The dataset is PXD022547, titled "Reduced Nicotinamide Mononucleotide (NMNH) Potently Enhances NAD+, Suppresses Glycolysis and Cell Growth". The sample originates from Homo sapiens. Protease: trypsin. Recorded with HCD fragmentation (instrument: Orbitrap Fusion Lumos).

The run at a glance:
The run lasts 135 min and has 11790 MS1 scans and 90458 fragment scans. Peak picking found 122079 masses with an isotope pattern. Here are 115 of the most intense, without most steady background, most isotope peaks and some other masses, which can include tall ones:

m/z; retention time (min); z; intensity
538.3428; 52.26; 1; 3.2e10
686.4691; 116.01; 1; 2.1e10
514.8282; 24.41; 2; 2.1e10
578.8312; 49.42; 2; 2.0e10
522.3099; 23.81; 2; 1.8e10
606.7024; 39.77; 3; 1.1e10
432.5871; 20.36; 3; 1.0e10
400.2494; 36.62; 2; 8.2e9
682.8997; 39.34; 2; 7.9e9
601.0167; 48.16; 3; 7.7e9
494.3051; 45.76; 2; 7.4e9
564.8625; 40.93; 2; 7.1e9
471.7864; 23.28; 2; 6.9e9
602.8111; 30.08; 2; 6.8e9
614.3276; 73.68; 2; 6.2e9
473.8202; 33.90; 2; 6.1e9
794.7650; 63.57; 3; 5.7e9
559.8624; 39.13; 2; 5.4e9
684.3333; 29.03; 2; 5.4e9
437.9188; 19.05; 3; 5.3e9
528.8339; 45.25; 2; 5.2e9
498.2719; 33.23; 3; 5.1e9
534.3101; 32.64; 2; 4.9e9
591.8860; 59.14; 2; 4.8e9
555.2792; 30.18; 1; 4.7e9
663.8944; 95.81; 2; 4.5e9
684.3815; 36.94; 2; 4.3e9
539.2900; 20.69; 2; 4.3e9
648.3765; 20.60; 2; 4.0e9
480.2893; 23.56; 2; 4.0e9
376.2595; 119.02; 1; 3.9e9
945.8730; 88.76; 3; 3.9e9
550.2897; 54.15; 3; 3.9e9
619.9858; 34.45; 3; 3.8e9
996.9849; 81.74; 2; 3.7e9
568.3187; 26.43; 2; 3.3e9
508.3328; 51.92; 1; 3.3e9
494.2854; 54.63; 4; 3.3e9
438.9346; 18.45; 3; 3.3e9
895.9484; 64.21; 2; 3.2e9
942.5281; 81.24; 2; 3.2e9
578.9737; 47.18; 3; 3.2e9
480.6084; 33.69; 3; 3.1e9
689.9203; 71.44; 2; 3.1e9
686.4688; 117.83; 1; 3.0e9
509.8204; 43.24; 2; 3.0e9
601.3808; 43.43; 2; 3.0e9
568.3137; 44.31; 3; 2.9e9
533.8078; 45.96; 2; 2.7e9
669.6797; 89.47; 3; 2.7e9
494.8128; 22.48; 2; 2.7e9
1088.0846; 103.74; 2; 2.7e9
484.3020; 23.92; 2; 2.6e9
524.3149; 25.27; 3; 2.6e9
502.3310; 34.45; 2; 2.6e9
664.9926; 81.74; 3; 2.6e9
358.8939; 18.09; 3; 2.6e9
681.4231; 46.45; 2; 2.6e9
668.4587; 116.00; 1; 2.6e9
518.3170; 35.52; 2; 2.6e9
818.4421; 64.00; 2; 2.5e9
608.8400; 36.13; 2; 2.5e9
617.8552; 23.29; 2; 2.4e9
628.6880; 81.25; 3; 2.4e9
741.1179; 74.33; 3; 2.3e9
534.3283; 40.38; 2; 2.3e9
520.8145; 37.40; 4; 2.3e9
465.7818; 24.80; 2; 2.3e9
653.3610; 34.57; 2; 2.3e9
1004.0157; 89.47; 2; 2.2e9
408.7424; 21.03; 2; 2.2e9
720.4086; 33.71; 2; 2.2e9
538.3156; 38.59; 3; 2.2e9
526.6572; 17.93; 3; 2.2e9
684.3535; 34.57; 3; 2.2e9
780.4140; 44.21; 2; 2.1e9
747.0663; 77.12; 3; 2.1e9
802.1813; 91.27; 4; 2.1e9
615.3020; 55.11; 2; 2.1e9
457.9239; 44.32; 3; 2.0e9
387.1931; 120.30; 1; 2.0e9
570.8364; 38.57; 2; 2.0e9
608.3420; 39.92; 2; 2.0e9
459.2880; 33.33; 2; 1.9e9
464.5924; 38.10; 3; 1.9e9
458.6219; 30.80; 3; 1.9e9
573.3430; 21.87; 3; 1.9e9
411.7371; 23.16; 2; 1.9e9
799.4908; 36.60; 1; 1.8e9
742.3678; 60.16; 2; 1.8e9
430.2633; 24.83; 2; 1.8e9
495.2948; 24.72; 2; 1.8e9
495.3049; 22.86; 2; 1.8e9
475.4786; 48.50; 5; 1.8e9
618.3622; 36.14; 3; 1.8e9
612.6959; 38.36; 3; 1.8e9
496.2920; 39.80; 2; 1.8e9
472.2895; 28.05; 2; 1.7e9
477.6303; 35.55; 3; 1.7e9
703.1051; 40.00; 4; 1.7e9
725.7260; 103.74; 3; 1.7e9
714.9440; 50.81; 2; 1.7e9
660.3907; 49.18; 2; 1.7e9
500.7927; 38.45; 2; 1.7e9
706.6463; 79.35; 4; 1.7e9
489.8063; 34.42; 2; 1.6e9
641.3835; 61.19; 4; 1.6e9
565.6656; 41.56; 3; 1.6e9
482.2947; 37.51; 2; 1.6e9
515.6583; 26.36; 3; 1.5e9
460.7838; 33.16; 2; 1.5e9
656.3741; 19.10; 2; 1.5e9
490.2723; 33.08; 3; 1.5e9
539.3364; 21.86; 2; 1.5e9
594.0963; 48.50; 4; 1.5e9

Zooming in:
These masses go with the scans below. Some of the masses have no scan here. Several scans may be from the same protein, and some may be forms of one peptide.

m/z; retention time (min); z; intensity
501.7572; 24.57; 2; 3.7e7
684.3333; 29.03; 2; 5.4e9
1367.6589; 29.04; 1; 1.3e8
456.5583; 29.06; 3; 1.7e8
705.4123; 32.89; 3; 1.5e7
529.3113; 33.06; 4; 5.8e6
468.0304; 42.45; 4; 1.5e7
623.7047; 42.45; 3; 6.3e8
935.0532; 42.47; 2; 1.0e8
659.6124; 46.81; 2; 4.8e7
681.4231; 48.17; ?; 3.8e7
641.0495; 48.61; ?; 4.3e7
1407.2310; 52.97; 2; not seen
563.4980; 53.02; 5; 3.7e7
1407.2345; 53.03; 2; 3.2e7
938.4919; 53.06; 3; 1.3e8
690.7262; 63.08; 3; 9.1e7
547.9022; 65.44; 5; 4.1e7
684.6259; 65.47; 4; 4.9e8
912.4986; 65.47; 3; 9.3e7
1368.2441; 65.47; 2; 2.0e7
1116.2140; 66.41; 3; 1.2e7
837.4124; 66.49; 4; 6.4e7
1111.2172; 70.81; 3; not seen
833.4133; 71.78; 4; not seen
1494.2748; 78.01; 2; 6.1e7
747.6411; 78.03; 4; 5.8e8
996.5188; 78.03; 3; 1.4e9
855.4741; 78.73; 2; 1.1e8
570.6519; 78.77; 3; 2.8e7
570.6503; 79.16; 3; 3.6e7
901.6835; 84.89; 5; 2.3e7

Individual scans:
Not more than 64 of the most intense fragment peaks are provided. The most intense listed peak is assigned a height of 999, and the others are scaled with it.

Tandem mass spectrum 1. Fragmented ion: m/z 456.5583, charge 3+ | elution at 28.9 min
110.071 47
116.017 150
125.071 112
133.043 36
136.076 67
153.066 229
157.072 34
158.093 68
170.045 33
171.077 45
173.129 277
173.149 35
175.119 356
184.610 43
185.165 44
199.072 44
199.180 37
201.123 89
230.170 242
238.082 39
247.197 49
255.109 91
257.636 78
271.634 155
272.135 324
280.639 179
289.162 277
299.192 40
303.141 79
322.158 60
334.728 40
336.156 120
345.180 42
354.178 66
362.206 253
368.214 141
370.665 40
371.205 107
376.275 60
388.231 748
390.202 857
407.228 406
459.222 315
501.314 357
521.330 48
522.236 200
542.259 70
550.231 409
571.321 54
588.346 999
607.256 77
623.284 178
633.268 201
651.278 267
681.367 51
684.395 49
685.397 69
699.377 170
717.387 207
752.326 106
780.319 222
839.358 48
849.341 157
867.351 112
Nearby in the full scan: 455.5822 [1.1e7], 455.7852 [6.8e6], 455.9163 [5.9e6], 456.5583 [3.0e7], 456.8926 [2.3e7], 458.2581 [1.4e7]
What each peak is: {"y1 +R": 175.119, "y2 +N": 289.162, "y3 +V": 388.231, "y4 +L": 501.314, "y5 +S": 588.346, "y6 +E": 717.387, "b1 +[TMT6plex]-C[Carbamidomethyl]": 390.202, "b2 +C[Carbamidomethyl]": 550.231, "b3 +T": 651.278, "b4 +E": 780.319, "b5 +S": 867.351, "y1-NH3": 158.093, "y2-NH3": 272.135, "y3-NH3": 371.205, "y5-NH3": 571.321, "y6-H2O": 699.377, "b3-H2O": 633.268, "b5-H2O": 849.341, "a1": 362.206, "a2": 522.236, "a3": 623.284, "a4": 752.326, "a5": 839.358, "internal SL-CO": 173.129, "internal SL": 201.123, "C(cam) immonium": 133.043, "whole tag": 230.170}
Sequence: [TMT6plex]-C[Carbamidomethyl]C[Carbamidomethyl]TESLVNR
Est. probability: 0.99
Protein: Albumin (ALB, P02769, Bos taurus), a common contaminant

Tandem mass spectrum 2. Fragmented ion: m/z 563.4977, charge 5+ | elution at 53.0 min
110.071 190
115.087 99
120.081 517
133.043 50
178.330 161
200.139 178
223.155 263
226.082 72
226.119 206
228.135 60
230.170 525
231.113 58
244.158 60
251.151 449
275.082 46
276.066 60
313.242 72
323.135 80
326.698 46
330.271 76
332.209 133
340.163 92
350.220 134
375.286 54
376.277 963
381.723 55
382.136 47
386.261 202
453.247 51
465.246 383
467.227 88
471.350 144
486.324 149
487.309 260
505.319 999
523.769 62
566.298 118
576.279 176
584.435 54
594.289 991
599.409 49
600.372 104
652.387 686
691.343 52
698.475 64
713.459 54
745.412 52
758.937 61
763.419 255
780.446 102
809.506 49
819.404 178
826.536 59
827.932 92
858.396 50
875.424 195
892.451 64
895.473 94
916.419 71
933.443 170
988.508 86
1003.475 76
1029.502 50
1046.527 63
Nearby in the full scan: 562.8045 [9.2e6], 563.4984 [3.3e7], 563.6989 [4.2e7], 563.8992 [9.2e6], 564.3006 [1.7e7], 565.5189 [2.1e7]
What each peak is: {"y1 +K[TMT6plex]": 376.277, "y2 +E": 505.319, "y3 +F": 652.387, "y3++": 326.698, "y4 +Q": 780.446, "y5 +D": 895.473, "y9++": 827.932, "b2 +HL": 251.151, "b3 +V": 350.220, "b4 +D": 465.246, "b5 +E": 594.289, "b6 +P": 691.343, "b7 +Q": 819.404, "b8 +N": 933.443, "b8++": 467.227, "b9 +L": 1046.527, "b9++": 523.769, "b11++ +IK[TMT6plex]": 758.937, "y2-H2O": 487.309, "y2-H2O++": 244.158, "y4-NH3": 763.419, "y4-H2O++": 381.723, "b3-H2O": 332.209, "b5-H2O": 576.279, "b8-NH3": 916.419, "b9-NH3": 1029.502, "a2": 223.155, "a5": 566.298, "internal NL-CO": 200.139, "internal PQ": 226.119, "internal NL": 228.135, "internal NC[Carbamidomethyl]": 275.082, "internal C[Carbamidomethyl]D": 276.066, "internal PQN": 340.163, "internal PQNL": 453.247, "internal IK[TMT6plex]": 471.350, "internal K[TMT6plex]Q": 486.324, "internal LIK[TMT6plex]": 584.435, "internal IK[TMT6plex]Q": 599.409, "internal NLIK[TMT6plex]": 698.475, "H immonium": 110.071, "F immonium": 120.081, "C(cam) immonium": 133.043, "whole tag": 230.170}
Sequence: HLVDEPQNLIK[TMT6plex]QNC[Carbamidomethyl]DQFEK[TMT6plex]
Est. probability: 0.99
Protein: Albumin (ALB, P02769, Bos taurus), a common contaminant

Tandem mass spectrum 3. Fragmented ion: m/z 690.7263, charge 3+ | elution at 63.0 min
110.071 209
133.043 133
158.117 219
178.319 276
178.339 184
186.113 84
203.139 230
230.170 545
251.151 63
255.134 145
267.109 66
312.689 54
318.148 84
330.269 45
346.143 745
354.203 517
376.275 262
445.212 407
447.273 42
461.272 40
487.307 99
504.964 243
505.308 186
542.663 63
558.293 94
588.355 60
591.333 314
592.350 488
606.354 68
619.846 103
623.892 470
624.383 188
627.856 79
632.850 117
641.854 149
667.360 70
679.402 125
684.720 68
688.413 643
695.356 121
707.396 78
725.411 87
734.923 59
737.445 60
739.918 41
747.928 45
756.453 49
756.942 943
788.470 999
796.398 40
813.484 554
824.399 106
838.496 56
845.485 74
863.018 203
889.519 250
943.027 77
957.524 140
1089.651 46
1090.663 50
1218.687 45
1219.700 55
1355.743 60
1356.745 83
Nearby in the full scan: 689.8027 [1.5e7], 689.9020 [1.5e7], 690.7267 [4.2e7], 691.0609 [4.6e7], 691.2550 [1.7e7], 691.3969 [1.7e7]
What each peak is: {"y1 +K[TMT6plex]": 376.275, "y2 +E": 505.308, "y3 +S": 592.350, "y5 +PV": 788.470, "y6 +T": 889.519, "y7 +K[Lactyl]": 1089.651, "y8 +E": 1218.687, "y9 +H": 1355.743, "y10++ +L": 734.923, "b7++": 591.333, "b8++ +T": 641.854, "b10++ +PV": 739.918, "y2-H2O": 487.307, "b8-H2O++": 632.850, "p-H2O+++": 684.720, "H immonium": 110.071, "C(cam) immonium": 133.043, "whole tag": 230.170, "y7 13C": 1090.663, "y8 13C": 1219.700, "y9 13C": 1356.745}
Sequence: [TMT6plex]-LC[Carbamidomethyl]VLHEK[Lactyl]TPVSEK[TMT6plex]
Est. probability: 0.75
Protein: Albumin (ALB, P02769, Bos taurus), a common contaminant, if the peptide is right

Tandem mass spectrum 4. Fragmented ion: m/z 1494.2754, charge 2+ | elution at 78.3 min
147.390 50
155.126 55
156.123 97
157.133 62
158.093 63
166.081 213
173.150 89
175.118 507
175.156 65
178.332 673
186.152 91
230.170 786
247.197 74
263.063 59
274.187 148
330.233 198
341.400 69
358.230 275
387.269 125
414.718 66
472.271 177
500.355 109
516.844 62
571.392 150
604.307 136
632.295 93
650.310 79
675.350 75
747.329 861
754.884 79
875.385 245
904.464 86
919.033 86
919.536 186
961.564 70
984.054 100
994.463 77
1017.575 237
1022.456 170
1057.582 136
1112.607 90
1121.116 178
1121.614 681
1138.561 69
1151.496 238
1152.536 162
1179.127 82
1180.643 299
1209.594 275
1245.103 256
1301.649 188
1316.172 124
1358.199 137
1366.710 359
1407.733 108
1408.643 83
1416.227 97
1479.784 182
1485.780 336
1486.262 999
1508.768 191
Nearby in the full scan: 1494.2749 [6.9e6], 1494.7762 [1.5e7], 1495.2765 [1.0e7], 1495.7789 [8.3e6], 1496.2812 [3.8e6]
What each peak is: {"y1 +R": 175.118, "y2 +V": 274.187, "y3 +I": 387.269, "y4 +L": 500.355, "y5 +A": 571.392, "y9": 1017.575, "y10 +Y": 1180.643, "y12 +GE": 1366.710, "y13 +L": 1479.784, "y14++ +K[TMT6plex]": 919.033, "y17++ +QFE": 1121.116, "b1 +[TMT6plex]-Q": 358.230, "b2 +N": 472.271, "b3 +C[Carbamidomethyl]": 632.295, "b4 +D": 747.329, "b5 +Q": 875.385, "b6 +F": 1022.456, "b7 +E": 1151.496, "b8 +K[TMT6plex]": 1508.768, "b11++ +LGE": 904.464, "y1-NH3": 158.093, "y12-NH3++": 675.350, "y17-NH3++": 1112.607, "a1": 330.233, "a3": 604.307, "a6": 994.463, "p-NH3++": 1485.780, "whole tag": 230.170, "y14++ 13C": 919.536}
Sequence: [TMT6plex]-QNC[Carbamidomethyl]DQFEK[TMT6plex]LGEYGFQNALIVR
Est. probability: 0.99
Protein: Albumin (ALB, P02769, Bos taurus), a common contaminant

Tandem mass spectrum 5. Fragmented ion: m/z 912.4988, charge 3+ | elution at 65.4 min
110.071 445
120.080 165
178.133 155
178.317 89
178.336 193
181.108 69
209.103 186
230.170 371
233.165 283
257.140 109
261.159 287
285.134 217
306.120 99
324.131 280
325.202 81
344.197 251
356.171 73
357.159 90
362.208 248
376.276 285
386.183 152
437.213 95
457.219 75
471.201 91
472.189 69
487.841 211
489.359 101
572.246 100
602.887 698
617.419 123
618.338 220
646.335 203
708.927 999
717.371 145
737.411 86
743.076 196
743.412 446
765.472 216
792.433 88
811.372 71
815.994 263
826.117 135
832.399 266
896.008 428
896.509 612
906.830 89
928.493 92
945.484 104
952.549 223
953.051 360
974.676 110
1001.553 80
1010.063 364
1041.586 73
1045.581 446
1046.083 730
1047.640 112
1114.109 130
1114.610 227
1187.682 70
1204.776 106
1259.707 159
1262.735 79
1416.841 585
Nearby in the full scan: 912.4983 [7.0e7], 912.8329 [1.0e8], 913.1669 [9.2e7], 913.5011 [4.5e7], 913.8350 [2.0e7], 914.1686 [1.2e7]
What each peak is: {"y1 +K[TMT6plex]": 376.276, "y2 +I": 489.359, "y3 +Q": 617.419, "y4 +K[TMT6plex]": 974.676, "y4++": 487.841, "y6 +TE": 1204.776, "y6++": 602.887, "y8 +PD": 1416.841, "y8++": 708.927, "y9++ +L": 765.472, "y10++ +T": 815.994, "y11++ +C[Carbamidomethyl]": 896.008, "y12++ +I": 952.549, "y13++ +D": 1010.063, "y14++ +A": 1045.581, "y15++ +H": 1114.109, "b2 +LF": 261.159, "b3 +T": 362.208, "b5 +FH": 646.335, "b6 +A": 717.371, "b7 +D": 832.399, "b8 +I": 945.484, "y13-NH3++": 1001.553, "b3-H2O": 344.197, "a2": 233.165, "a5": 618.338, "p-NH3+++": 906.830, "internal HA-CO": 181.108, "internal HA": 209.103, "internal FH-CO": 257.140, "internal FH": 285.134, "internal HAD": 324.131, "internal FHA": 356.171, "internal TFH": 386.183, "internal HADI": 437.213, "internal TFHA": 457.219, "internal FHAD": 471.201, "internal PDTEK[TMT6plex]Q": 928.493, "H immonium": 110.071, "F immonium": 120.080, "whole tag": 230.170, "y11++ 13C": 896.509, "y12++ 13C": 953.051, "y14++ 13C": 1046.083, "y15++ 13C": 1114.610}
Sequence: LFTFHADIC[Carbamidomethyl]TLPDTEK[TMT6plex]QIK[TMT6plex]
Est. probability: 0.99
Protein: Albumin (ALB, P02769, Bos taurus), a common contaminant

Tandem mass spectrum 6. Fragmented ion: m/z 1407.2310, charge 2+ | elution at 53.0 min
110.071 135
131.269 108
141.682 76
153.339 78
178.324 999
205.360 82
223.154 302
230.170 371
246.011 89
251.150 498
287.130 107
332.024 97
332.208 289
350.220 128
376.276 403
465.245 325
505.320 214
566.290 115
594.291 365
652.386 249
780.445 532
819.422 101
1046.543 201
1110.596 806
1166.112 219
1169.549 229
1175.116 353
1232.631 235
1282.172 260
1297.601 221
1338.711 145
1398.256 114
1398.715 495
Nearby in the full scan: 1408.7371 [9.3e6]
The same neutral mass as scan 2, in a different charge state and at about the same time. The peaks in common include that scan's b2, b3, b4, b5, y1, y2, y3 and y4.
What each peak is: {"y1 +K[TMT6plex]": 376.276, "y2 +E": 505.320, "y3 +F": 652.386, "y4 +Q": 780.445, "y7 +NC[Carbamidomethyl]D": 1169.549, "y8 +Q": 1297.601, "y14++": 1110.596, "y15++ +E": 1175.116, "y16++ +D": 1232.631, "y17++ +V": 1282.172, "y18++ +L": 1338.711, "b2 +HL": 251.150, "b3 +V": 350.220, "b4 +D": 465.245, "b5 +E": 594.291, "y9-NH3++": 819.422, "y15-H2O++": 1166.112, "b3-H2O": 332.208, "a2": 223.154, "a5": 566.290, "p-NH3++": 1398.715, "H immonium": 110.071, "whole tag": 230.170}
Sequence: HLVDEPQNLIK[TMT6plex]QNC[Carbamidomethyl]DQFEK[TMT6plex]
Est. probability: 0.99
Protein: Albumin (ALB, P02769, Bos taurus), a common contaminant

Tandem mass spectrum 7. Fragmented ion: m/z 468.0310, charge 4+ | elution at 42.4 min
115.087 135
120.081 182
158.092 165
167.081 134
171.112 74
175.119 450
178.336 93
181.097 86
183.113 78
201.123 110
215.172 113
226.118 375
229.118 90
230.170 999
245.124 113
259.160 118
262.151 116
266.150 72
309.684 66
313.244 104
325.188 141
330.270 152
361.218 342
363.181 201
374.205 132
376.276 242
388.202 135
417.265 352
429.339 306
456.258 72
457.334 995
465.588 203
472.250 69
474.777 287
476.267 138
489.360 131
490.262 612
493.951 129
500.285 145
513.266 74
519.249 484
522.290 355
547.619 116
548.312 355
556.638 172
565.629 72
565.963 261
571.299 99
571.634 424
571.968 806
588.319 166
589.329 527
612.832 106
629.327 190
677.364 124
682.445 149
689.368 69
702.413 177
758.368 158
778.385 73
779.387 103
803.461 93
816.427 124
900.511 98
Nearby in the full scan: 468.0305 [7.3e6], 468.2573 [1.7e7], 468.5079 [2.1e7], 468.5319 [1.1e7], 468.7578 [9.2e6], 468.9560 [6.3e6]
What each peak is: {"y1 +R": 175.119, "y2 +S": 262.151, "y3 +V": 361.218, "y4 +E": 490.262, "y5 +V": 589.329, "y6 +L": 702.413, "y7 +T": 803.461, "y8 +P": 900.511, "b2 +K[TMT6plex]V": 457.334, "b4 +PQ": 682.445, "y1-NH3": 158.092, "y2-NH3": 245.124, "y4-H2O": 472.250, "a1": 330.270, "a2": 429.339, "internal VPQ": 325.188, "internal PQVST": 513.266, "whole tag": 230.170}
Sequence: K[TMT6plex]VPQVSTPTLVEVSR
Est. probability: 0.90
Not ruled out: [TMT6plex]-KVPQVSTPTLVEVSR, 0.10
These differ only in where the modification sits.
Protein: Albumin (ALB, P02769, Bos taurus), a common contaminant

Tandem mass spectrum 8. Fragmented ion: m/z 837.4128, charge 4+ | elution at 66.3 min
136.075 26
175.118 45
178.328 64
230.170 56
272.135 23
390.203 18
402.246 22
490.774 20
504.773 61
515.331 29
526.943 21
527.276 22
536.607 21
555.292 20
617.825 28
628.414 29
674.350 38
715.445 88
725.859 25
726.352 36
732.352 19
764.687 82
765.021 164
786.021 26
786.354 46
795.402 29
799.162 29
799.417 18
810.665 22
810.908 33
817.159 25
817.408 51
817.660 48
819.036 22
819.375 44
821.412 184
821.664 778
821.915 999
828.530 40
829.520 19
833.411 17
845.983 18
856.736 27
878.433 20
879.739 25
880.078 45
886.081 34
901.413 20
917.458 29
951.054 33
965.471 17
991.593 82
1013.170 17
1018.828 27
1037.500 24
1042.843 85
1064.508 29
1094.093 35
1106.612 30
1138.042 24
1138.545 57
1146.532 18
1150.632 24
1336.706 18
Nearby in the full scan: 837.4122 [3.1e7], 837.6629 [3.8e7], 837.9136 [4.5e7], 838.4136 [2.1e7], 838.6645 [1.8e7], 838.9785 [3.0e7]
What each peak is: {"y1 +R": 175.118, "y3 +LN": 402.246, "y4 +I": 515.331, "y5 +L": 628.414, "y6 +S": 715.445, "y7 +L": 828.530, "y8 +Y": 991.593, "y9 +D": 1106.612, "y11 +TE": 1336.706, "b1 +[TMT6plex]-C[Carbamidomethyl]": 390.203, "b4++ +C[Carbamidomethyl]TK[TMT6plex]": 504.773, "b6++ +PE": 617.825, "b8++ +SE": 725.859, "b15+++": 786.021, "y2-NH3": 272.135, "b9-NH3++": 795.402, "p-CH4SO++++": 821.412, "Y immonium": 136.075, "whole tag": 230.170, "b15+++ 13C": 786.354}
Sequence: [TMT6plex]-C[Carbamidomethyl]C[Carbamidomethyl]TK[TMT6plex]PESERM[Oxidation]PC[Carbamidomethyl]TEDYLSLILNR
Est. probability: 0.90
Protein: Albumin (ALB, P02769, Bos taurus), a common contaminant

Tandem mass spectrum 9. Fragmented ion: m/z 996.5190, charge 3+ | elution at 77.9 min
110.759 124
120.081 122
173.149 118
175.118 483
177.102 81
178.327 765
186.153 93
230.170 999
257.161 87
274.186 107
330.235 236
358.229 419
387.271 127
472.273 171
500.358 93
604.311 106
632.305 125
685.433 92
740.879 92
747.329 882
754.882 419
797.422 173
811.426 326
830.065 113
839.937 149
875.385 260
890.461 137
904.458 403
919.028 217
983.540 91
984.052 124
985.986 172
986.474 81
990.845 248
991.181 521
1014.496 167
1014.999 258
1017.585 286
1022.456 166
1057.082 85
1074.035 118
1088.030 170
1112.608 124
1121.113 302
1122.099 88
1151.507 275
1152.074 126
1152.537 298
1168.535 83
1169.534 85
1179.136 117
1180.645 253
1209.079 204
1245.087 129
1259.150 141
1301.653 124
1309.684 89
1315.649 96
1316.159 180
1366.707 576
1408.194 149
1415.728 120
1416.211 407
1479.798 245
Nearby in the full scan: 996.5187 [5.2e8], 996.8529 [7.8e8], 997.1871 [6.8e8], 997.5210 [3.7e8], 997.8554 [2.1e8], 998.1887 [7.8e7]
Same neutral mass as scan 4, in a different charge state and at about the same time. The peaks in common include that scan's y3, y4, y9, y10, y12, y13, y14++ and y17++.
What each peak is: {"y1 +R": 175.118, "y2 +V": 274.186, "y3 +I": 387.271, "y4 +L": 500.358, "y6 +NA": 685.433, "y9 +GFQ": 1017.585, "y10 +Y": 1180.645, "y11 +E": 1309.684, "y12 +G": 1366.707, "y13 +L": 1479.798, "y14++ +K[TMT6plex]": 919.028, "y15++ +E": 983.540, "y16++ +F": 1057.082, "y17++ +Q": 1121.113, "y20++ +NC[Carbamidomethyl]D": 1315.649, "b1 +[TMT6plex]-Q": 358.229, "b2 +N": 472.273, "b3 +C[Carbamidomethyl]": 632.305, "b4 +D": 747.329, "b5 +Q": 875.385, "b6 +F": 1022.456, "b7 +E": 1151.507, "b8++ +K[TMT6plex]": 754.882, "b9++ +L": 811.426, "b10++ +G": 839.937, "b11++ +E": 904.458, "b12++ +Y": 985.986, "b13++ +G": 1014.496, "b14++ +F": 1088.030, "b15++ +Q": 1152.074, "b16++ +N": 1209.079, "y2-NH3": 257.161, "y17-NH3++": 1112.608, "a1": 330.235, "a3": 604.311, "p-NH3+++": 990.845, "F immonium": 120.081, "whole tag": 230.170, "p-NH3+++ 13C": 991.181, "b13++ 13C": 1014.999, "y20++ 13C": 1316.159}
Sequence: [TMT6plex]-QNC[Carbamidomethyl]DQFEK[TMT6plex]LGEYGFQNALIVR
Est. probability: 0.99
Protein: Albumin (ALB, P02769, Bos taurus), a common contaminant

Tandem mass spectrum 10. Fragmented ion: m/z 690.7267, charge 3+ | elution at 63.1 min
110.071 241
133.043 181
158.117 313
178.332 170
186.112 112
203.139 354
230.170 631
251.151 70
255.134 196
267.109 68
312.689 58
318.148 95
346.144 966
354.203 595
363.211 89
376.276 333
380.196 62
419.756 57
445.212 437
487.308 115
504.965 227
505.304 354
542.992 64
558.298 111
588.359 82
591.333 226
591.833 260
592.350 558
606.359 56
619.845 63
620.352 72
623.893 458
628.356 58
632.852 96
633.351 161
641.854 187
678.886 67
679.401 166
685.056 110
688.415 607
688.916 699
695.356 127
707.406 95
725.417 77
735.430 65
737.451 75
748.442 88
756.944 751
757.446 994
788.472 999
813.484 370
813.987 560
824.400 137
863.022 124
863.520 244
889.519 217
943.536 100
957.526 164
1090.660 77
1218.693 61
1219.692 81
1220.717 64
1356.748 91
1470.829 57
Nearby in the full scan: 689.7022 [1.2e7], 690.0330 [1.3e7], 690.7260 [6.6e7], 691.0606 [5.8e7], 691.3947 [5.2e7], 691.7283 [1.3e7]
What each peak is: {"y1 +K[TMT6plex]": 376.276, "y3 +SE": 592.350, "y5 +PV": 788.472, "y6 +T": 889.519, "b7++": 591.333, "b8++ +T": 641.854, "y2-H2O": 487.308, "b8-H2O++": 632.852, "p-NH3+++": 685.056, "internal LHE": 380.196, "H immonium": 110.071, "C(cam) immonium": 133.043, "whole tag": 230.170, "b7++ 13C": 591.833}
Sequence: [TMT6plex]-LC[Carbamidomethyl]VLHEK[Lactyl]TPVSEK[TMT6plex]
Est. probability: 0.35
Protein: Albumin (ALB, P02769, Bos taurus), a common contaminant, if the peptide is right

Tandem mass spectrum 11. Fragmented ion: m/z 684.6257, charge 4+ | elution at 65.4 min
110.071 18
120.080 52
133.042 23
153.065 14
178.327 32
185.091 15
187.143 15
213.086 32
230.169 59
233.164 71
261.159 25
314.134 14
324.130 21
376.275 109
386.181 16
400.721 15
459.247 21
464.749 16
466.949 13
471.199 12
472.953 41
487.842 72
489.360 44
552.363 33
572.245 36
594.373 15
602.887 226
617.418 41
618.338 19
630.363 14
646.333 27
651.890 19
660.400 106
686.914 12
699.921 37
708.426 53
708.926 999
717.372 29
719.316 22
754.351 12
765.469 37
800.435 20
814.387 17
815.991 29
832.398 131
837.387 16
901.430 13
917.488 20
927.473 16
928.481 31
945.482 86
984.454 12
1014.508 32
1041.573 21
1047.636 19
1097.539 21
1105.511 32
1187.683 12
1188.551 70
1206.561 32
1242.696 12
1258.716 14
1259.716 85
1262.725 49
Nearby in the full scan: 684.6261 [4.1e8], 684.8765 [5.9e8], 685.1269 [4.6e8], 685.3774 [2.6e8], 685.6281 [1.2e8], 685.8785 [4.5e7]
The same neutral mass as scan 5, at another charge and at about the same time. Recurring here: that scan's y1, y2, y3, y4++, y6++, y8++, y9++ and y10++.
What each peak is: {"y1 +K[TMT6plex]": 376.275, "y2 +I": 489.360, "y3 +Q": 617.418, "y4++ +K[TMT6plex]": 487.842, "y5++ +E": 552.363, "y6++ +T": 602.887, "y7++ +D": 660.400, "y8++ +P": 708.926, "y8+++": 472.953, "y9++ +L": 765.469, "y10++ +T": 815.991, "b2 +LF": 261.159, "b5 +TFH": 646.333, "b6 +A": 717.372, "b7 +D": 832.398, "b8 +I": 945.482, "b9 +C[Carbamidomethyl]": 1105.511, "b10 +T": 1206.561, "y6-NH3++": 594.373, "y7-NH3++": 651.890, "y8-H2O++": 699.921, "b7-H2O": 814.387, "b8-H2O": 927.473, "b10-H2O": 1188.551, "a2": 233.164, "a5": 618.338, "a8": 917.488, "internal PD-CO": 185.091, "internal PD": 213.086, "internal PDT": 314.134, "internal HAD": 324.130, "internal TFH": 386.181, "internal FHAD": 471.199, "internal PDTEK[TMT6plex]": 800.435, "H immonium": 110.071, "F immonium": 120.080, "C(cam) immonium": 133.042, "whole tag": 230.169}
Sequence: LFTFHADIC[Carbamidomethyl]TLPDTEK[TMT6plex]QIK[TMT6plex]
Est. probability: 0.99
Protein: Albumin (ALB, P02769, Bos taurus), a common contaminant

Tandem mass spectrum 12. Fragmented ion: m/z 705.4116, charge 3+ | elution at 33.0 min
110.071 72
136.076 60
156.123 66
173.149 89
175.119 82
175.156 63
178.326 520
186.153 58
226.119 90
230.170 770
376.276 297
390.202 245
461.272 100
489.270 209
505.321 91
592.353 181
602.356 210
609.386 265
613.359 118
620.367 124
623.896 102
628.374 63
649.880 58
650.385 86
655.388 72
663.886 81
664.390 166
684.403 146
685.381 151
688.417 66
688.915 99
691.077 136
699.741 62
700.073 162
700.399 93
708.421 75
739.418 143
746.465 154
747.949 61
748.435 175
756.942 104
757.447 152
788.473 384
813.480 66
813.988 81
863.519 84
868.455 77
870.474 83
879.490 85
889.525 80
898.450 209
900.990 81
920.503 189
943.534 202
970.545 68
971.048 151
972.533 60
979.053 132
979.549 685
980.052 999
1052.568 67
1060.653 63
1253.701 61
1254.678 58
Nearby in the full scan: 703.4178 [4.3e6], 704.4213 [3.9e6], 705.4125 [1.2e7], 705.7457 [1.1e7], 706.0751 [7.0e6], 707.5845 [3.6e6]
What each peak is: {"y1 +K[TMT6plex]": 376.276, "y2 +E": 505.321, "y3 +S": 592.353, "y5 +PV": 788.473, "y6 +T": 889.525, "y7++ +K[TMT6plex]": 623.896, "y8++ +E": 688.417, "y9++ +H": 756.942, "y10++ +L": 813.480, "b1 +[TMT6plex]-C[Carbamidomethyl]": 390.202, "b2 +V": 489.270, "b3 +L": 602.356, "b4 +H": 739.418, "b5 +E": 868.455, "b6++ +K[TMT6plex]": 613.359, "b7++ +T": 663.886, "y9-H2O++": 747.949, "y9-NH3++": 748.435, "a2": 461.272, "p-NH3+++": 699.741, "H immonium": 110.071, "whole tag": 230.170, "y8++ 13C": 688.915, "y9++ 13C": 757.447, "y10++ 13C": 813.988}
Sequence: [TMT6plex]-C[Carbamidomethyl]VLHEK[TMT6plex]TPVSEK[TMT6plex]
Est. probability: 0.99
Protein: Albumin (ALB, P02769, Bos taurus), a common contaminant

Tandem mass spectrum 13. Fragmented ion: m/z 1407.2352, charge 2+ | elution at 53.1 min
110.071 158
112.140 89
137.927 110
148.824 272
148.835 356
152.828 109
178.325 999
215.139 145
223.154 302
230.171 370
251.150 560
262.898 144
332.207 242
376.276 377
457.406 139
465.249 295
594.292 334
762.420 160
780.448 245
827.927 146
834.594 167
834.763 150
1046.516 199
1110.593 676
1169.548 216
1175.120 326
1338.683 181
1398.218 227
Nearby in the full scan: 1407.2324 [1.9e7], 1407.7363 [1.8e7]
Same neutral mass as scan 2, in a different charge state and at about the same time. Recurring here: that scan's b2, b4, b5, b9, y1, y4 and y9++.
What each peak is: {"y1 +K[TMT6plex]": 376.276, "y4 +QFE": 780.448, "y7 +NC[Carbamidomethyl]D": 1169.548, "y9++ +K[TMT6plex]Q": 827.927, "y14++": 1110.593, "y15++ +E": 1175.120, "y18++ +LVD": 1338.683, "b2 +HL": 251.150, "b4 +VD": 465.249, "b5 +E": 594.292, "b9": 1046.516, "y4-H2O": 762.420, "b3-H2O": 332.207, "a2": 223.154, "p-H2O++": 1398.218, "H immonium": 110.071, "whole tag": 230.171}
Sequence: HLVDEPQNLIK[TMT6plex]QNC[Carbamidomethyl]DQFEK[TMT6plex]
Est. probability: 0.99
Protein: Albumin (ALB, P02769, Bos taurus), a common contaminant

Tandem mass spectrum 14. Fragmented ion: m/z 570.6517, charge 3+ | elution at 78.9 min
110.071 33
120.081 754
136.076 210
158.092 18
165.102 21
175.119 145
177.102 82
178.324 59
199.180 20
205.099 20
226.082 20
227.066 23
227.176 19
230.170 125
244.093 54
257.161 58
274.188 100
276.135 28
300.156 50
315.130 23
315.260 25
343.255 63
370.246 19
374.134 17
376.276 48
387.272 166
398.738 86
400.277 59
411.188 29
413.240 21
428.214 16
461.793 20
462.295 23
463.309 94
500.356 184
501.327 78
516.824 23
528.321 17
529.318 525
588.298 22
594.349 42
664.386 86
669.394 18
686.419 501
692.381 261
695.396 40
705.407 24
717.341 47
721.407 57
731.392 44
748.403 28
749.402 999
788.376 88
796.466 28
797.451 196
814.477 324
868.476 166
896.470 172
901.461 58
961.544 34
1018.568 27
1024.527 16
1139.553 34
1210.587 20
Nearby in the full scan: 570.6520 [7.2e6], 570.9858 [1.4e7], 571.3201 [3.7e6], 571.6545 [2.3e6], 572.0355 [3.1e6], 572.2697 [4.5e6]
Compared with scan 9, the neutral mass is about 1277.60 Da lighter. The peaks in common include that scan's y1, y2, y3 and y4.
What each peak is: {"y1 +R": 175.119, "y2 +V": 274.188, "y3 +I": 387.272, "y4 +L": 500.356, "y6 +N[Deamidated]A": 686.419, "y7 +Q": 814.477, "y8 +F": 961.544, "y9 +G": 1018.568, "b1 +[TMT6plex]-L": 343.255, "b2 +G": 400.277, "b3 +E": 529.318, "b4 +Y": 692.381, "b5 +G": 749.402, "b6 +F": 896.470, "b7 +Q": 1024.527, "b8 +N[Deamidated]": 1139.553, "b9 +A": 1210.587, "y1-NH3": 158.092, "y2-NH3": 257.161, "y3-NH3": 370.246, "y6-NH3": 669.394, "y7-NH3": 797.451, "b5-H2O": 731.392, "a1": 315.260, "a3": 501.327, "a4": 664.386, "a5": 721.407, "a6": 868.476, "internal GF-CO": 177.102, "internal LI-CO": 199.180, "internal GF": 205.099, "internal LI": 227.176, "internal QN[Deamidated]": 244.093, "internal FQ": 276.135, "internal N[Deamidated]AL": 300.156, "internal QN[Deamidated]A": 315.130, "internal N[Deamidated]ALI": 413.240, "internal QN[Deamidated]AL": 428.214, "F immonium": 120.081, "Y immonium": 136.076, "whole tag": 230.170}
Sequence: [TMT6plex]-LGEYGFQN[Deamidated]ALIVR
Est. probability: 0.98
Protein: Albumin (ALB, P02769, Bos taurus), a common contaminant

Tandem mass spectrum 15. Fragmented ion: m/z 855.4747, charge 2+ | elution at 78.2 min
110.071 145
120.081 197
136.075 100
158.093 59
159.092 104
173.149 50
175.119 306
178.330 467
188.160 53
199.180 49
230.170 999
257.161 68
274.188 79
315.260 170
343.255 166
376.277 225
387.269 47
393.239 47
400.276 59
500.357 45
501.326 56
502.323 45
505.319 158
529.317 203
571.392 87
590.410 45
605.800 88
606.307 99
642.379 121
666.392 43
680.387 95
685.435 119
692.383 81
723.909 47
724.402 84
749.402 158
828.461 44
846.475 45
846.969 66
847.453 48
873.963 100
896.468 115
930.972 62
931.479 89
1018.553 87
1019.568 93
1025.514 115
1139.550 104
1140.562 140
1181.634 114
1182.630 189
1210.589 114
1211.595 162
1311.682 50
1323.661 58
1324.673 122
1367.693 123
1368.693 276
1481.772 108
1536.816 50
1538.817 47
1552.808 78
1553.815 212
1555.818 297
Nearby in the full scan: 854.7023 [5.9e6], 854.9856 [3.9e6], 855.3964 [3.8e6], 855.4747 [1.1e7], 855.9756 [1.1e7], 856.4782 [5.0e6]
Same neutral mass as scan 14, in a different charge state. A modification may sit on another residue here, which would move the fragments between the two sites. The peaks in common include that scan's b6, b8, b9, y1, y2, y3, y4 and y9.
What each peak is: {"y1 +R": 175.119, "y2 +V": 274.188, "y3 +I": 387.269, "y4 +L": 500.357, "y5 +A": 571.392, "y6 +N": 685.435, "y9 +GFQ[Deamidated]": 1018.553, "y10 +Y": 1181.634, "y12 +GE": 1367.693, "b1 +[TMT6plex]-L": 343.255, "b2 +G": 400.276, "b3 +E": 529.317, "b4 +Y": 692.383, "b5 +G": 749.402, "b6 +F": 896.468, "b7 +Q[Deamidated]": 1025.514, "b8 +N": 1139.550, "b9 +A": 1210.589, "b10 +L": 1323.661, "y1-NH3": 158.093, "y2-NH3": 257.161, "a1": 315.260, "a3": 501.326, "p-H2O++": 846.475, "p-NH3++": 846.969, "F immonium": 120.081, "Y immonium": 136.075, "whole tag": 230.170, "b8 13C": 1140.562, "b9 13C": 1211.595}
Sequence: [TMT6plex]-LGEYGFQ[Deamidated]NALIVR
Est. probability: 0.95
Protein: Albumin (ALB, P02769, Bos taurus), a common contaminant

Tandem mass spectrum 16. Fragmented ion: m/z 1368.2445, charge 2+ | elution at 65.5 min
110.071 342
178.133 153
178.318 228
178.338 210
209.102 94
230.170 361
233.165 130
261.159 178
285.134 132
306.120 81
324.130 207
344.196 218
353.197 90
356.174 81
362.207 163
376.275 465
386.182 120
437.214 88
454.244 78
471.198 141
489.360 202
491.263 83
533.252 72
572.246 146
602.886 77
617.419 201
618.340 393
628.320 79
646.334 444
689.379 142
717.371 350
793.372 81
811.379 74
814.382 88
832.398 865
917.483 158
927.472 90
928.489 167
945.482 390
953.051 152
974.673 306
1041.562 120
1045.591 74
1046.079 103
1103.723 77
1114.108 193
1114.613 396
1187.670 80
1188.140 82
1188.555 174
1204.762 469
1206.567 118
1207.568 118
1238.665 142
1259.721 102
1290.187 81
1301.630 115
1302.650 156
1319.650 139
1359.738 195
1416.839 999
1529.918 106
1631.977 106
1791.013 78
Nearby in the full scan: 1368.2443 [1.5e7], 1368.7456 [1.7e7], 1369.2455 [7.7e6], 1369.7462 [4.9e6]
The same neutral mass as scan 5, in a different charge state and at about the same time. The peaks in common include scan 5's y1, y2, y3, y4, y6, y8, y14++ and y15++.
What each peak is: {"y1 +K[TMT6plex]": 376.275, "y2 +I": 489.360, "y3 +Q": 617.419, "y4 +K[TMT6plex]": 974.673, "y5 +E": 1103.723, "y6 +T": 1204.762, "y8 +PD": 1416.839, "y9 +L": 1529.918, "y11 +C[Carbamidomethyl]T": 1791.013, "y14++ +ADI": 1045.591, "y15++ +H": 1114.108, "b2 +LF": 261.159, "b3 +T": 362.207, "b5 +FH": 646.334, "b6 +A": 717.371, "b7 +D": 832.398, "b8 +I": 945.482, "b10 +C[Carbamidomethyl]T": 1206.567, "b11 +L": 1319.650, "b3-H2O": 344.196, "b4-H2O": 491.263, "b5-H2O": 628.320, "b7-H2O": 814.382, "b8-H2O": 927.472, "b10-H2O": 1188.555, "b11-H2O": 1301.630, "a2": 233.165, "a5": 618.340, "a6": 689.379, "a8": 917.483, "p-NH3++": 1359.738, "internal HA": 209.102, "internal FH": 285.134, "internal HAD": 324.130, "internal FHA": 356.174, "internal TFH": 386.182, "internal HADI": 437.214, "internal FHAD": 471.198, "internal FTFH": 533.252, "internal PDTEK[TMT6plex]Q": 928.489, "H immonium": 110.071, "whole tag": 230.170, "y15++ 13C": 1114.613, "b10 13C": 1207.568}
Sequence: LFTFHADIC[Carbamidomethyl]TLPDTEK[TMT6plex]QIK[TMT6plex]
Est. probability: 0.99
Protein: Albumin (ALB, P02769, Bos taurus), a common contaminant

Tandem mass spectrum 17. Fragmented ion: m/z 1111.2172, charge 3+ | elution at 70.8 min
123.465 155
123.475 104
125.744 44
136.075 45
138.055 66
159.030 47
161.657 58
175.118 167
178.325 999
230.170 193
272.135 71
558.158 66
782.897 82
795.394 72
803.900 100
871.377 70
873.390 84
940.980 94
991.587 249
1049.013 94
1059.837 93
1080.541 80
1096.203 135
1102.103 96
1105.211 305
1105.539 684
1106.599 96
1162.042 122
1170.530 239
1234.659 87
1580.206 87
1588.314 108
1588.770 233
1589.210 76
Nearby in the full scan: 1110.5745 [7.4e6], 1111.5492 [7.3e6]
What each peak is: {"y1 +R": 175.118, "y8": 991.587, "y9 +D": 1106.599, "y15++": 940.980, "y17++ +SE": 1049.013, "y19++ +PE": 1162.042, "b9++": 803.900, "b15++": 1170.530, "y2-NH3": 272.135, "b9-H2O": 1588.770, "b9-NH3++": 795.394, "p-NH3+++": 1105.211, "Y immonium": 136.075, "whole tag": 230.170, "p-NH3+++ 13C": 1105.539}
Sequence: [TMT6plex]-C[Carbamidomethyl]C[Carbamidomethyl]TK[TMT6plex]PESERMPC[Carbamidomethyl]TEDYLSLILNR via the M+1 peak
Est. probability: 0.90
Protein: Albumin (ALB, P02769, Bos taurus), a common contaminant

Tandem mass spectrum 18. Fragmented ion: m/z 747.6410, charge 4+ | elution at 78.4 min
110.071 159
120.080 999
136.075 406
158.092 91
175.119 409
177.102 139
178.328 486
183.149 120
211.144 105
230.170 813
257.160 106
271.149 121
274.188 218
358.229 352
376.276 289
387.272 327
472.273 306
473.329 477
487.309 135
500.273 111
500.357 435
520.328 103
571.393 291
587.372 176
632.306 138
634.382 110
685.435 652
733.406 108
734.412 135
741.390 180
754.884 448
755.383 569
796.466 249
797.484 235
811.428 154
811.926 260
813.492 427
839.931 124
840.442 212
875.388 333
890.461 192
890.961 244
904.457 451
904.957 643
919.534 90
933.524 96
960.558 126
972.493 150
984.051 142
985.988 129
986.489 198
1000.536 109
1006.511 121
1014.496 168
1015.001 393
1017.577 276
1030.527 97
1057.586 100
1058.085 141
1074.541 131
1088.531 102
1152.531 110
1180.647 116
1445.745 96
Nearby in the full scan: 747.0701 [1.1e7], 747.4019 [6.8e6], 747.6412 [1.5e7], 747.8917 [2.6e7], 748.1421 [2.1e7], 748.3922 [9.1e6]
The same neutral mass as scan 9, at another charge. The peaks in common include that scan's b13++, y1, y2, y3, y4, y6, y9 and y10.
What each peak is: {"y1 +R": 175.119, "y2 +V": 274.188, "y3 +I": 387.272, "y4 +L": 500.357, "y5 +A": 571.393, "y6 +N": 685.435, "y7 +Q": 813.492, "y8 +F": 960.558, "y9 +G": 1017.577, "y10 +Y": 1180.647, "b1 +[TMT6plex]-Q": 358.229, "b2 +N": 472.273, "b3 +C[Carbamidomethyl]": 632.306, "b5 +DQ": 875.388, "b8++ +FEK[TMT6plex]": 754.884, "b9++ +L": 811.428, "b10++ +G": 839.931, "b11++ +E": 904.457, "b12++ +Y": 985.988, "b13++ +G": 1014.496, "y1-NH3": 158.092, "y2-NH3": 257.160, "y7-NH3": 796.466, "internal EK[TMT6plex]": 487.309, "F immonium": 120.080, "Y immonium": 136.075, "whole tag": 230.170, "b8++ 13C": 755.383, "b9++ 13C": 811.926, "b11++ 13C": 904.957, "b12++ 13C": 986.489, "b13++ 13C": 1015.001}
Sequence: [TMT6plex]-QNC[Carbamidomethyl]DQFEK[TMT6plex]LGEYGFQNALIVR
Est. probability: 0.99
Protein: Albumin (ALB, P02769, Bos taurus), a common contaminant

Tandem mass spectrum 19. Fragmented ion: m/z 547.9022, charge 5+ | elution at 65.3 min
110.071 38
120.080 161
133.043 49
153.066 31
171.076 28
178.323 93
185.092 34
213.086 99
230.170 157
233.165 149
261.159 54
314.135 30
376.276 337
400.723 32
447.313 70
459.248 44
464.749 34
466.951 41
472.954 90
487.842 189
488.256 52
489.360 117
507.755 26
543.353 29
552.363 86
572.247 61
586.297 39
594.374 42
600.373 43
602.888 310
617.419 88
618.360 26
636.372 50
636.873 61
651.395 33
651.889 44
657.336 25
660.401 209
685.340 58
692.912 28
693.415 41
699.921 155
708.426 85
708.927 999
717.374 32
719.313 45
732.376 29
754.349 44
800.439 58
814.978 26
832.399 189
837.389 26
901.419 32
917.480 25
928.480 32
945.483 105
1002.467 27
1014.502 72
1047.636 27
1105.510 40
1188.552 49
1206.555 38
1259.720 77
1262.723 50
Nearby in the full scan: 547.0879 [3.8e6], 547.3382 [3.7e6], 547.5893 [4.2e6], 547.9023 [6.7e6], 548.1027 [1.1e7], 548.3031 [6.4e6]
Same neutral mass as scan 5, in a different charge state and at about the same time. Recurring here: scan 5's b7, b8, y1, y2, y3, y4++, y6++ and y8++.
What each peak is: {"y1 +K[TMT6plex]": 376.276, "y2 +I": 489.360, "y3 +Q": 617.419, "y4++ +K[TMT6plex]": 487.842, "y5++ +E": 552.363, "y6++ +T": 602.888, "y7++ +D": 660.401, "y8++ +P": 708.927, "y8+++": 472.954, "b2 +LF": 261.159, "b6": 717.374, "b7 +D": 832.399, "b8 +I": 945.483, "b9 +C[Carbamidomethyl]": 1105.510, "b10 +T": 1206.555, "y5-H2O++": 543.353, "y6-NH3++": 594.374, "y7-H2O++": 651.395, "y7-NH3++": 651.889, "y8-H2O++": 699.921, "b10-H2O": 1188.552, "a2": 233.165, "internal PD-CO": 185.092, "internal PD": 213.086, "internal PDT": 314.135, "internal IC[Carbamidomethyl]TL": 488.256, "internal PDTEK[TMT6plex]": 800.439, "H immonium": 110.071, "F immonium": 120.080, "C(cam) immonium": 133.043, "whole tag": 230.170}
Sequence: LFTFHADIC[Carbamidomethyl]TLPDTEK[TMT6plex]QIK[TMT6plex]
Est. probability: 0.99
Protein: Albumin (ALB, P02769, Bos taurus), a common contaminant

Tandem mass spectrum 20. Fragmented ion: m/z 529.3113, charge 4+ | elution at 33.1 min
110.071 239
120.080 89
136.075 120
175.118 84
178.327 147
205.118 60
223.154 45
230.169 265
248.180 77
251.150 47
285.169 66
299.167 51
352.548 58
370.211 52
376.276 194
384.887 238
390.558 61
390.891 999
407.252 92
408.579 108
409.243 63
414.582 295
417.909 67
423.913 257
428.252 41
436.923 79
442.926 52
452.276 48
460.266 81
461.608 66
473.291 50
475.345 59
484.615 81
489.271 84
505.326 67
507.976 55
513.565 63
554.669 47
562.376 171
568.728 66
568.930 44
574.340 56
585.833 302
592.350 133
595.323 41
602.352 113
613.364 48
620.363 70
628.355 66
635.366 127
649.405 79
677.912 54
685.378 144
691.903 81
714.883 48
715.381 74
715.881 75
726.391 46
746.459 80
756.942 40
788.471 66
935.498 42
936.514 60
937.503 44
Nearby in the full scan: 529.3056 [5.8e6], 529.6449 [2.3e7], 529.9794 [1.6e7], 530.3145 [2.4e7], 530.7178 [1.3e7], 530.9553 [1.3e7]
The same neutral mass as scan 12, in a different charge state and at about the same time. Recurring here: scan 12's b2, b3, b6++, y1, y2, y3, y5 and y9++.
What each peak is: {"y1 +K[TMT6plex]": 376.276, "y2 +E": 505.326, "y3 +S": 592.350, "y5 +PV": 788.471, "y9++": 756.942, "b2 +[TMT6plex]-C[Carbamidomethyl]V": 489.271, "b3 +L": 602.352, "b4++ +H": 370.211, "b6++ +EK[TMT6plex]": 613.364, "b6+++": 409.243, "b7+++ +T": 442.926, "y3-H2O": 574.340, "H immonium": 110.071, "whole tag": 230.169}
Sequence: [TMT6plex]-C[Carbamidomethyl]VLHEK[TMT6plex]TPVSEK[TMT6plex]
Est. probability: 0.99
Protein: Albumin (ALB, P02769, Bos taurus), a common contaminant

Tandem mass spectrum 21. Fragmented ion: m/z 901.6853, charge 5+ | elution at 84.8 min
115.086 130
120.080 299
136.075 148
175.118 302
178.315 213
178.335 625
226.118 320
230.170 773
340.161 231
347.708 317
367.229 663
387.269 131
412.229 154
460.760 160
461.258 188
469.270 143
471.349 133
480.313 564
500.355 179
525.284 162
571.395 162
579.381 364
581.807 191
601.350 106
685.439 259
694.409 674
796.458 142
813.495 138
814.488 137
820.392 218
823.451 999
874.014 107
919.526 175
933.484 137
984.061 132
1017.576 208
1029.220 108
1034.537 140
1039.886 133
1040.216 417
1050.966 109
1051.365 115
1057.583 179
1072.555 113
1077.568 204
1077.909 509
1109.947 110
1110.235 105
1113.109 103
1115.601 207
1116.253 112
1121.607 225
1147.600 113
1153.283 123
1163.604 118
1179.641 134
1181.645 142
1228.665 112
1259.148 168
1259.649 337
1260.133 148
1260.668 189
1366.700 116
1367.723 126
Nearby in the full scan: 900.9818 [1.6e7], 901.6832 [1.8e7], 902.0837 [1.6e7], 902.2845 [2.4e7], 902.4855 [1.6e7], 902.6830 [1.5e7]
What each peak is: {"y1 +R": 175.118, "y3 +IV": 387.269, "y4 +L": 500.355, "y5 +A": 571.395, "y6 +N": 685.439, "y7 +Q": 813.495, "y9 +GF": 1017.576, "y12 +GEY": 1366.700, "b1 +[TMT6plex]-H": 367.229, "b2 +L": 480.313, "b3 +V": 579.381, "b4 +D": 694.409, "b4++": 347.708, "b5 +E": 823.451, "b5++": 412.229, "b6++ +P": 460.760, "b8++ +QN": 581.807, "b17-H2O++": 1260.668, "internal PQ": 226.118, "internal PQN": 340.161, "internal IK[TMT6plex]": 471.349, "F immonium": 120.080, "Y immonium": 136.075, "whole tag": 230.170, "b6++ 13C": 461.258}
Sequence: [TMT6plex]-HLVDEPQNLIK[TMT6plex]QNC[Carbamidomethyl]DQFEK[TMT6plex]LGEYGFQNALIVR via the M+1 peak
Est. probability: 0.35
Not ruled out: [TMT6plex]-HLVDEPQN[Deamidated]LIK[TMT6plex]QNC[Carbamidomethyl]DQFEK[TMT6plex]LGEYGFQNALIVR, 0.15; [TMT6plex]-HLVDEPQ[Deamidated]NLIK[TMT6plex]QNC[Carbamidomethyl]DQFEK[TMT6plex]LGEYGFQNALIVR, 0.15; [TMT6plex]-HLVDEPQNLIK[TMT6plex]QNC[Carbamidomethyl]DQ[Deamidated]FEK[TMT6plex]LGEYGFQNALIVR, 0.10
Protein: Albumin (ALB, P02769, Bos taurus), a common contaminant, if the peptide is right

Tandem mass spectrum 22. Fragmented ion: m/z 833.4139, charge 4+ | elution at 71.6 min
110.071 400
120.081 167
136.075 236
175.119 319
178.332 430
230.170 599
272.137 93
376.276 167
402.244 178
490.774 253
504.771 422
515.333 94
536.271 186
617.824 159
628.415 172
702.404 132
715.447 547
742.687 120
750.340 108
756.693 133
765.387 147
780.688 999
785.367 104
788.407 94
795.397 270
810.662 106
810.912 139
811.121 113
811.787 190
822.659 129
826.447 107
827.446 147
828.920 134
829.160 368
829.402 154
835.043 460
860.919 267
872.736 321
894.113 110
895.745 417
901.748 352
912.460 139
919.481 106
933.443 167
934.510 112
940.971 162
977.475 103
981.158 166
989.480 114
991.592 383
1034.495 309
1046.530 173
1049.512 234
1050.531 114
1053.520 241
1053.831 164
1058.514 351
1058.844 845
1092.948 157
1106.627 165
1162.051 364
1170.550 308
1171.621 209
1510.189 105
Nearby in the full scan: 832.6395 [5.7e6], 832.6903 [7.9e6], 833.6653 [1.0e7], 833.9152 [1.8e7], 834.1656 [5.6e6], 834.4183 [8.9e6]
Compared with scan 8, this peptide measures about 16.00 Da lighter. Recurring here: scan 8's b6++, y1, y3, y4, y5, y6, y8 and y9. Shifted by that mass, divided by the ion's charge: scan 8's b15+++ to 780.688.
What each peak is: {"y1 +R": 175.119, "y3 +LN": 402.244, "y4 +I": 515.333, "y5 +L": 628.415, "y6 +S": 715.447, "y8 +YL": 991.592, "y9 +D": 1106.627, "y15++": 940.971, "y18+++ +ESE": 742.687, "y19++ +P": 1162.051, "y20+++ +K[TMT6plex]": 894.113, "y22+++ +C[Carbamidomethyl]T": 981.158, "b4++": 504.771, "b6++ +PE": 617.824, "b9+++ +SER": 536.271, "b15+++": 780.688, "b16+++ +Y": 835.043, "b17+++ +L": 872.736, "b18+++ +S": 901.748, "y2-NH3": 272.137, "y13-H2O++": 788.407, "b9-NH3++": 795.397, "b10-NH3++": 860.919, "p-H2O++++": 828.920, "p-NH3++++": 829.160, "Y immonium": 136.075, "whole tag": 230.170}
Sequence: [TMT6plex]-C[Carbamidomethyl]C[Carbamidomethyl]TK[TMT6plex]PESERMPC[Carbamidomethyl]TEDYLSLILNR
Est. probability: 0.99
Protein: Albumin (ALB, P02769, Bos taurus), a common contaminant

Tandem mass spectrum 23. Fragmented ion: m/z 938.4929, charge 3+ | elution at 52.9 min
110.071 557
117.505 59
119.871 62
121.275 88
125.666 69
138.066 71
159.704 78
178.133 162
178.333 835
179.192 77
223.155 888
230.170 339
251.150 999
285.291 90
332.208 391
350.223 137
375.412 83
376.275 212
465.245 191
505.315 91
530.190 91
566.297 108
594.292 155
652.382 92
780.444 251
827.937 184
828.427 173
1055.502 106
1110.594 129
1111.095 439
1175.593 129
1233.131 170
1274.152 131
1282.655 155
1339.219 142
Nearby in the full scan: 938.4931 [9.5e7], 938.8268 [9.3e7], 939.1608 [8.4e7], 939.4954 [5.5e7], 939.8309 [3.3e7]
Same neutral mass as scan 13, in a different charge state and at about the same time. Recurring here: that scan's b2, b4, b5, y1, y4, y9++ and y14++.
What each peak is: {"y1 +K[TMT6plex]": 376.275, "y2 +E": 505.315, "y3 +F": 652.382, "y4 +Q": 780.444, "y6 +C[Carbamidomethyl]D": 1055.502, "y9++ +K[TMT6plex]QN": 827.937, "y14++": 1110.594, "b2 +HL": 251.150, "b4 +VD": 465.245, "b5 +E": 594.292, "b3-H2O": 332.208, "a2": 223.155, "a5": 566.297, "H immonium": 110.071, "whole tag": 230.170}
Sequence: HLVDEPQNLIK[TMT6plex]QNC[Carbamidomethyl]DQFEK[TMT6plex]
Est. probability: 0.99
Protein: Albumin (ALB, P02769, Bos taurus), a common contaminant

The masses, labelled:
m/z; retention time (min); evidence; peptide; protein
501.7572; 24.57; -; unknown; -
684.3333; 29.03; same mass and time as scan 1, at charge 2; [TMT6plex]-C[Carbamidomethyl]C[Carbamidomethyl]TESLVNR; ALB of Bos taurus, a contaminant
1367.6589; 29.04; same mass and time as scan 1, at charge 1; [TMT6plex]-C[Carbamidomethyl]C[Carbamidomethyl]TESLVNR; ALB of Bos taurus, a contaminant
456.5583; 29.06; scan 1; [TMT6plex]-C[Carbamidomethyl]C[Carbamidomethyl]TESLVNR; ALB of Bos taurus, a contaminant
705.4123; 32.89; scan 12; [TMT6plex]-C[Carbamidomethyl]VLHEK[TMT6plex]TPVSEK[TMT6plex]; ALB of Bos taurus, a contaminant
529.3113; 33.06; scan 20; [TMT6plex]-C[Carbamidomethyl]VLHEK[TMT6plex]TPVSEK[TMT6plex]; ALB of Bos taurus, a contaminant
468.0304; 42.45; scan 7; K[TMT6plex]VPQVSTPTLVEVSR (site uncertain); ALB of Bos taurus, a contaminant
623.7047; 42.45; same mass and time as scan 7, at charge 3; K[TMT6plex]VPQVSTPTLVEVSR (site uncertain); ALB of Bos taurus, a contaminant
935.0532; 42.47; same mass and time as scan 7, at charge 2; K[TMT6plex]VPQVSTPTLVEVSR (site uncertain); ALB of Bos taurus, a contaminant
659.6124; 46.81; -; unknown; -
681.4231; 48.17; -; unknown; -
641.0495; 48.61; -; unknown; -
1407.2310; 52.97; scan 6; HLVDEPQNLIK[TMT6plex]QNC[Carbamidomethyl]DQFEK[TMT6plex]; ALB of Bos taurus, a contaminant
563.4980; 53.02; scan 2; HLVDEPQNLIK[TMT6plex]QNC[Carbamidomethyl]DQFEK[TMT6plex]; ALB of Bos taurus, a contaminant
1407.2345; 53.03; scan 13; HLVDEPQNLIK[TMT6plex]QNC[Carbamidomethyl]DQFEK[TMT6plex]; ALB of Bos taurus, a contaminant
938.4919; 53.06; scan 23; HLVDEPQNLIK[TMT6plex]QNC[Carbamidomethyl]DQFEK[TMT6plex]; ALB of Bos taurus, a contaminant
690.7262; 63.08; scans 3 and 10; [TMT6plex]-LC[Carbamidomethyl]VLHEK[Lactyl]TPVSEK[TMT6plex] (uncertain); ALB of Bos taurus, a contaminant, if the peptide is right
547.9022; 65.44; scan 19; LFTFHADIC[Carbamidomethyl]TLPDTEK[TMT6plex]QIK[TMT6plex]; ALB of Bos taurus, a contaminant
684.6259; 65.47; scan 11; LFTFHADIC[Carbamidomethyl]TLPDTEK[TMT6plex]QIK[TMT6plex]; ALB of Bos taurus, a contaminant
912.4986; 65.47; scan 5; LFTFHADIC[Carbamidomethyl]TLPDTEK[TMT6plex]QIK[TMT6plex]; ALB of Bos taurus, a contaminant
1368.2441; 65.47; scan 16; LFTFHADIC[Carbamidomethyl]TLPDTEK[TMT6plex]QIK[TMT6plex]; ALB of Bos taurus, a contaminant
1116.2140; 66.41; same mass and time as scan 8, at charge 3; [TMT6plex]-C[Carbamidomethyl]C[Carbamidomethyl]TK[TMT6plex]PESERM[Oxidation]PC[Carbamidomethyl]TEDYLSLILNR; ALB of Bos taurus, a contaminant
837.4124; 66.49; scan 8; [TMT6plex]-C[Carbamidomethyl]C[Carbamidomethyl]TK[TMT6plex]PESERM[Oxidation]PC[Carbamidomethyl]TEDYLSLILNR; ALB of Bos taurus, a contaminant
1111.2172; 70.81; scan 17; [TMT6plex]-C[Carbamidomethyl]C[Carbamidomethyl]TK[TMT6plex]PESERMPC[Carbamidomethyl]TEDYLSLILNR via the M+1 peak; ALB of Bos taurus, a contaminant
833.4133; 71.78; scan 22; [TMT6plex]-C[Carbamidomethyl]C[Carbamidomethyl]TK[TMT6plex]PESERMPC[Carbamidomethyl]TEDYLSLILNR; ALB of Bos taurus, a contaminant
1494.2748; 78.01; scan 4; [TMT6plex]-QNC[Carbamidomethyl]DQFEK[TMT6plex]LGEYGFQNALIVR; ALB of Bos taurus, a contaminant
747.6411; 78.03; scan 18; [TMT6plex]-QNC[Carbamidomethyl]DQFEK[TMT6plex]LGEYGFQNALIVR; ALB of Bos taurus, a contaminant
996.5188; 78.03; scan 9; [TMT6plex]-QNC[Carbamidomethyl]DQFEK[TMT6plex]LGEYGFQNALIVR; ALB of Bos taurus, a contaminant
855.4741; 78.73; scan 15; [TMT6plex]-LGEYGFQ[Deamidated]NALIVR; ALB of Bos taurus, a contaminant
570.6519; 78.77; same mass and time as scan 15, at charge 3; [TMT6plex]-LGEYGFQ[Deamidated]NALIVR; ALB of Bos taurus, a contaminant
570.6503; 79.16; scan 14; [TMT6plex]-LGEYGFQN[Deamidated]ALIVR; ALB of Bos taurus, a contaminant
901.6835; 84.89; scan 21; [TMT6plex]-HLVDEPQNLIK[TMT6plex]QNC[Carbamidomethyl]DQFEK[TMT6plex]LGEYGFQNALIVR via the M+1 peak (only a guess); ALB of Bos taurus, a contaminant, if the peptide is right

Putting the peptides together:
- Scans 1, 2, 4, 5, 6, 7, 8, 9, 11, 12, 13, 14, 15, 16, 17, 18, 19, 20, 22 and 23: 8 peptides of Albumin (ALB, P02769, Bos taurus), a common contaminant. These scans cover residues 402-433, 437-451, 460-482, 484-495, 499-507 and 529-547 of its 607 residues. Scans 3, 10 and 21 may belong here too.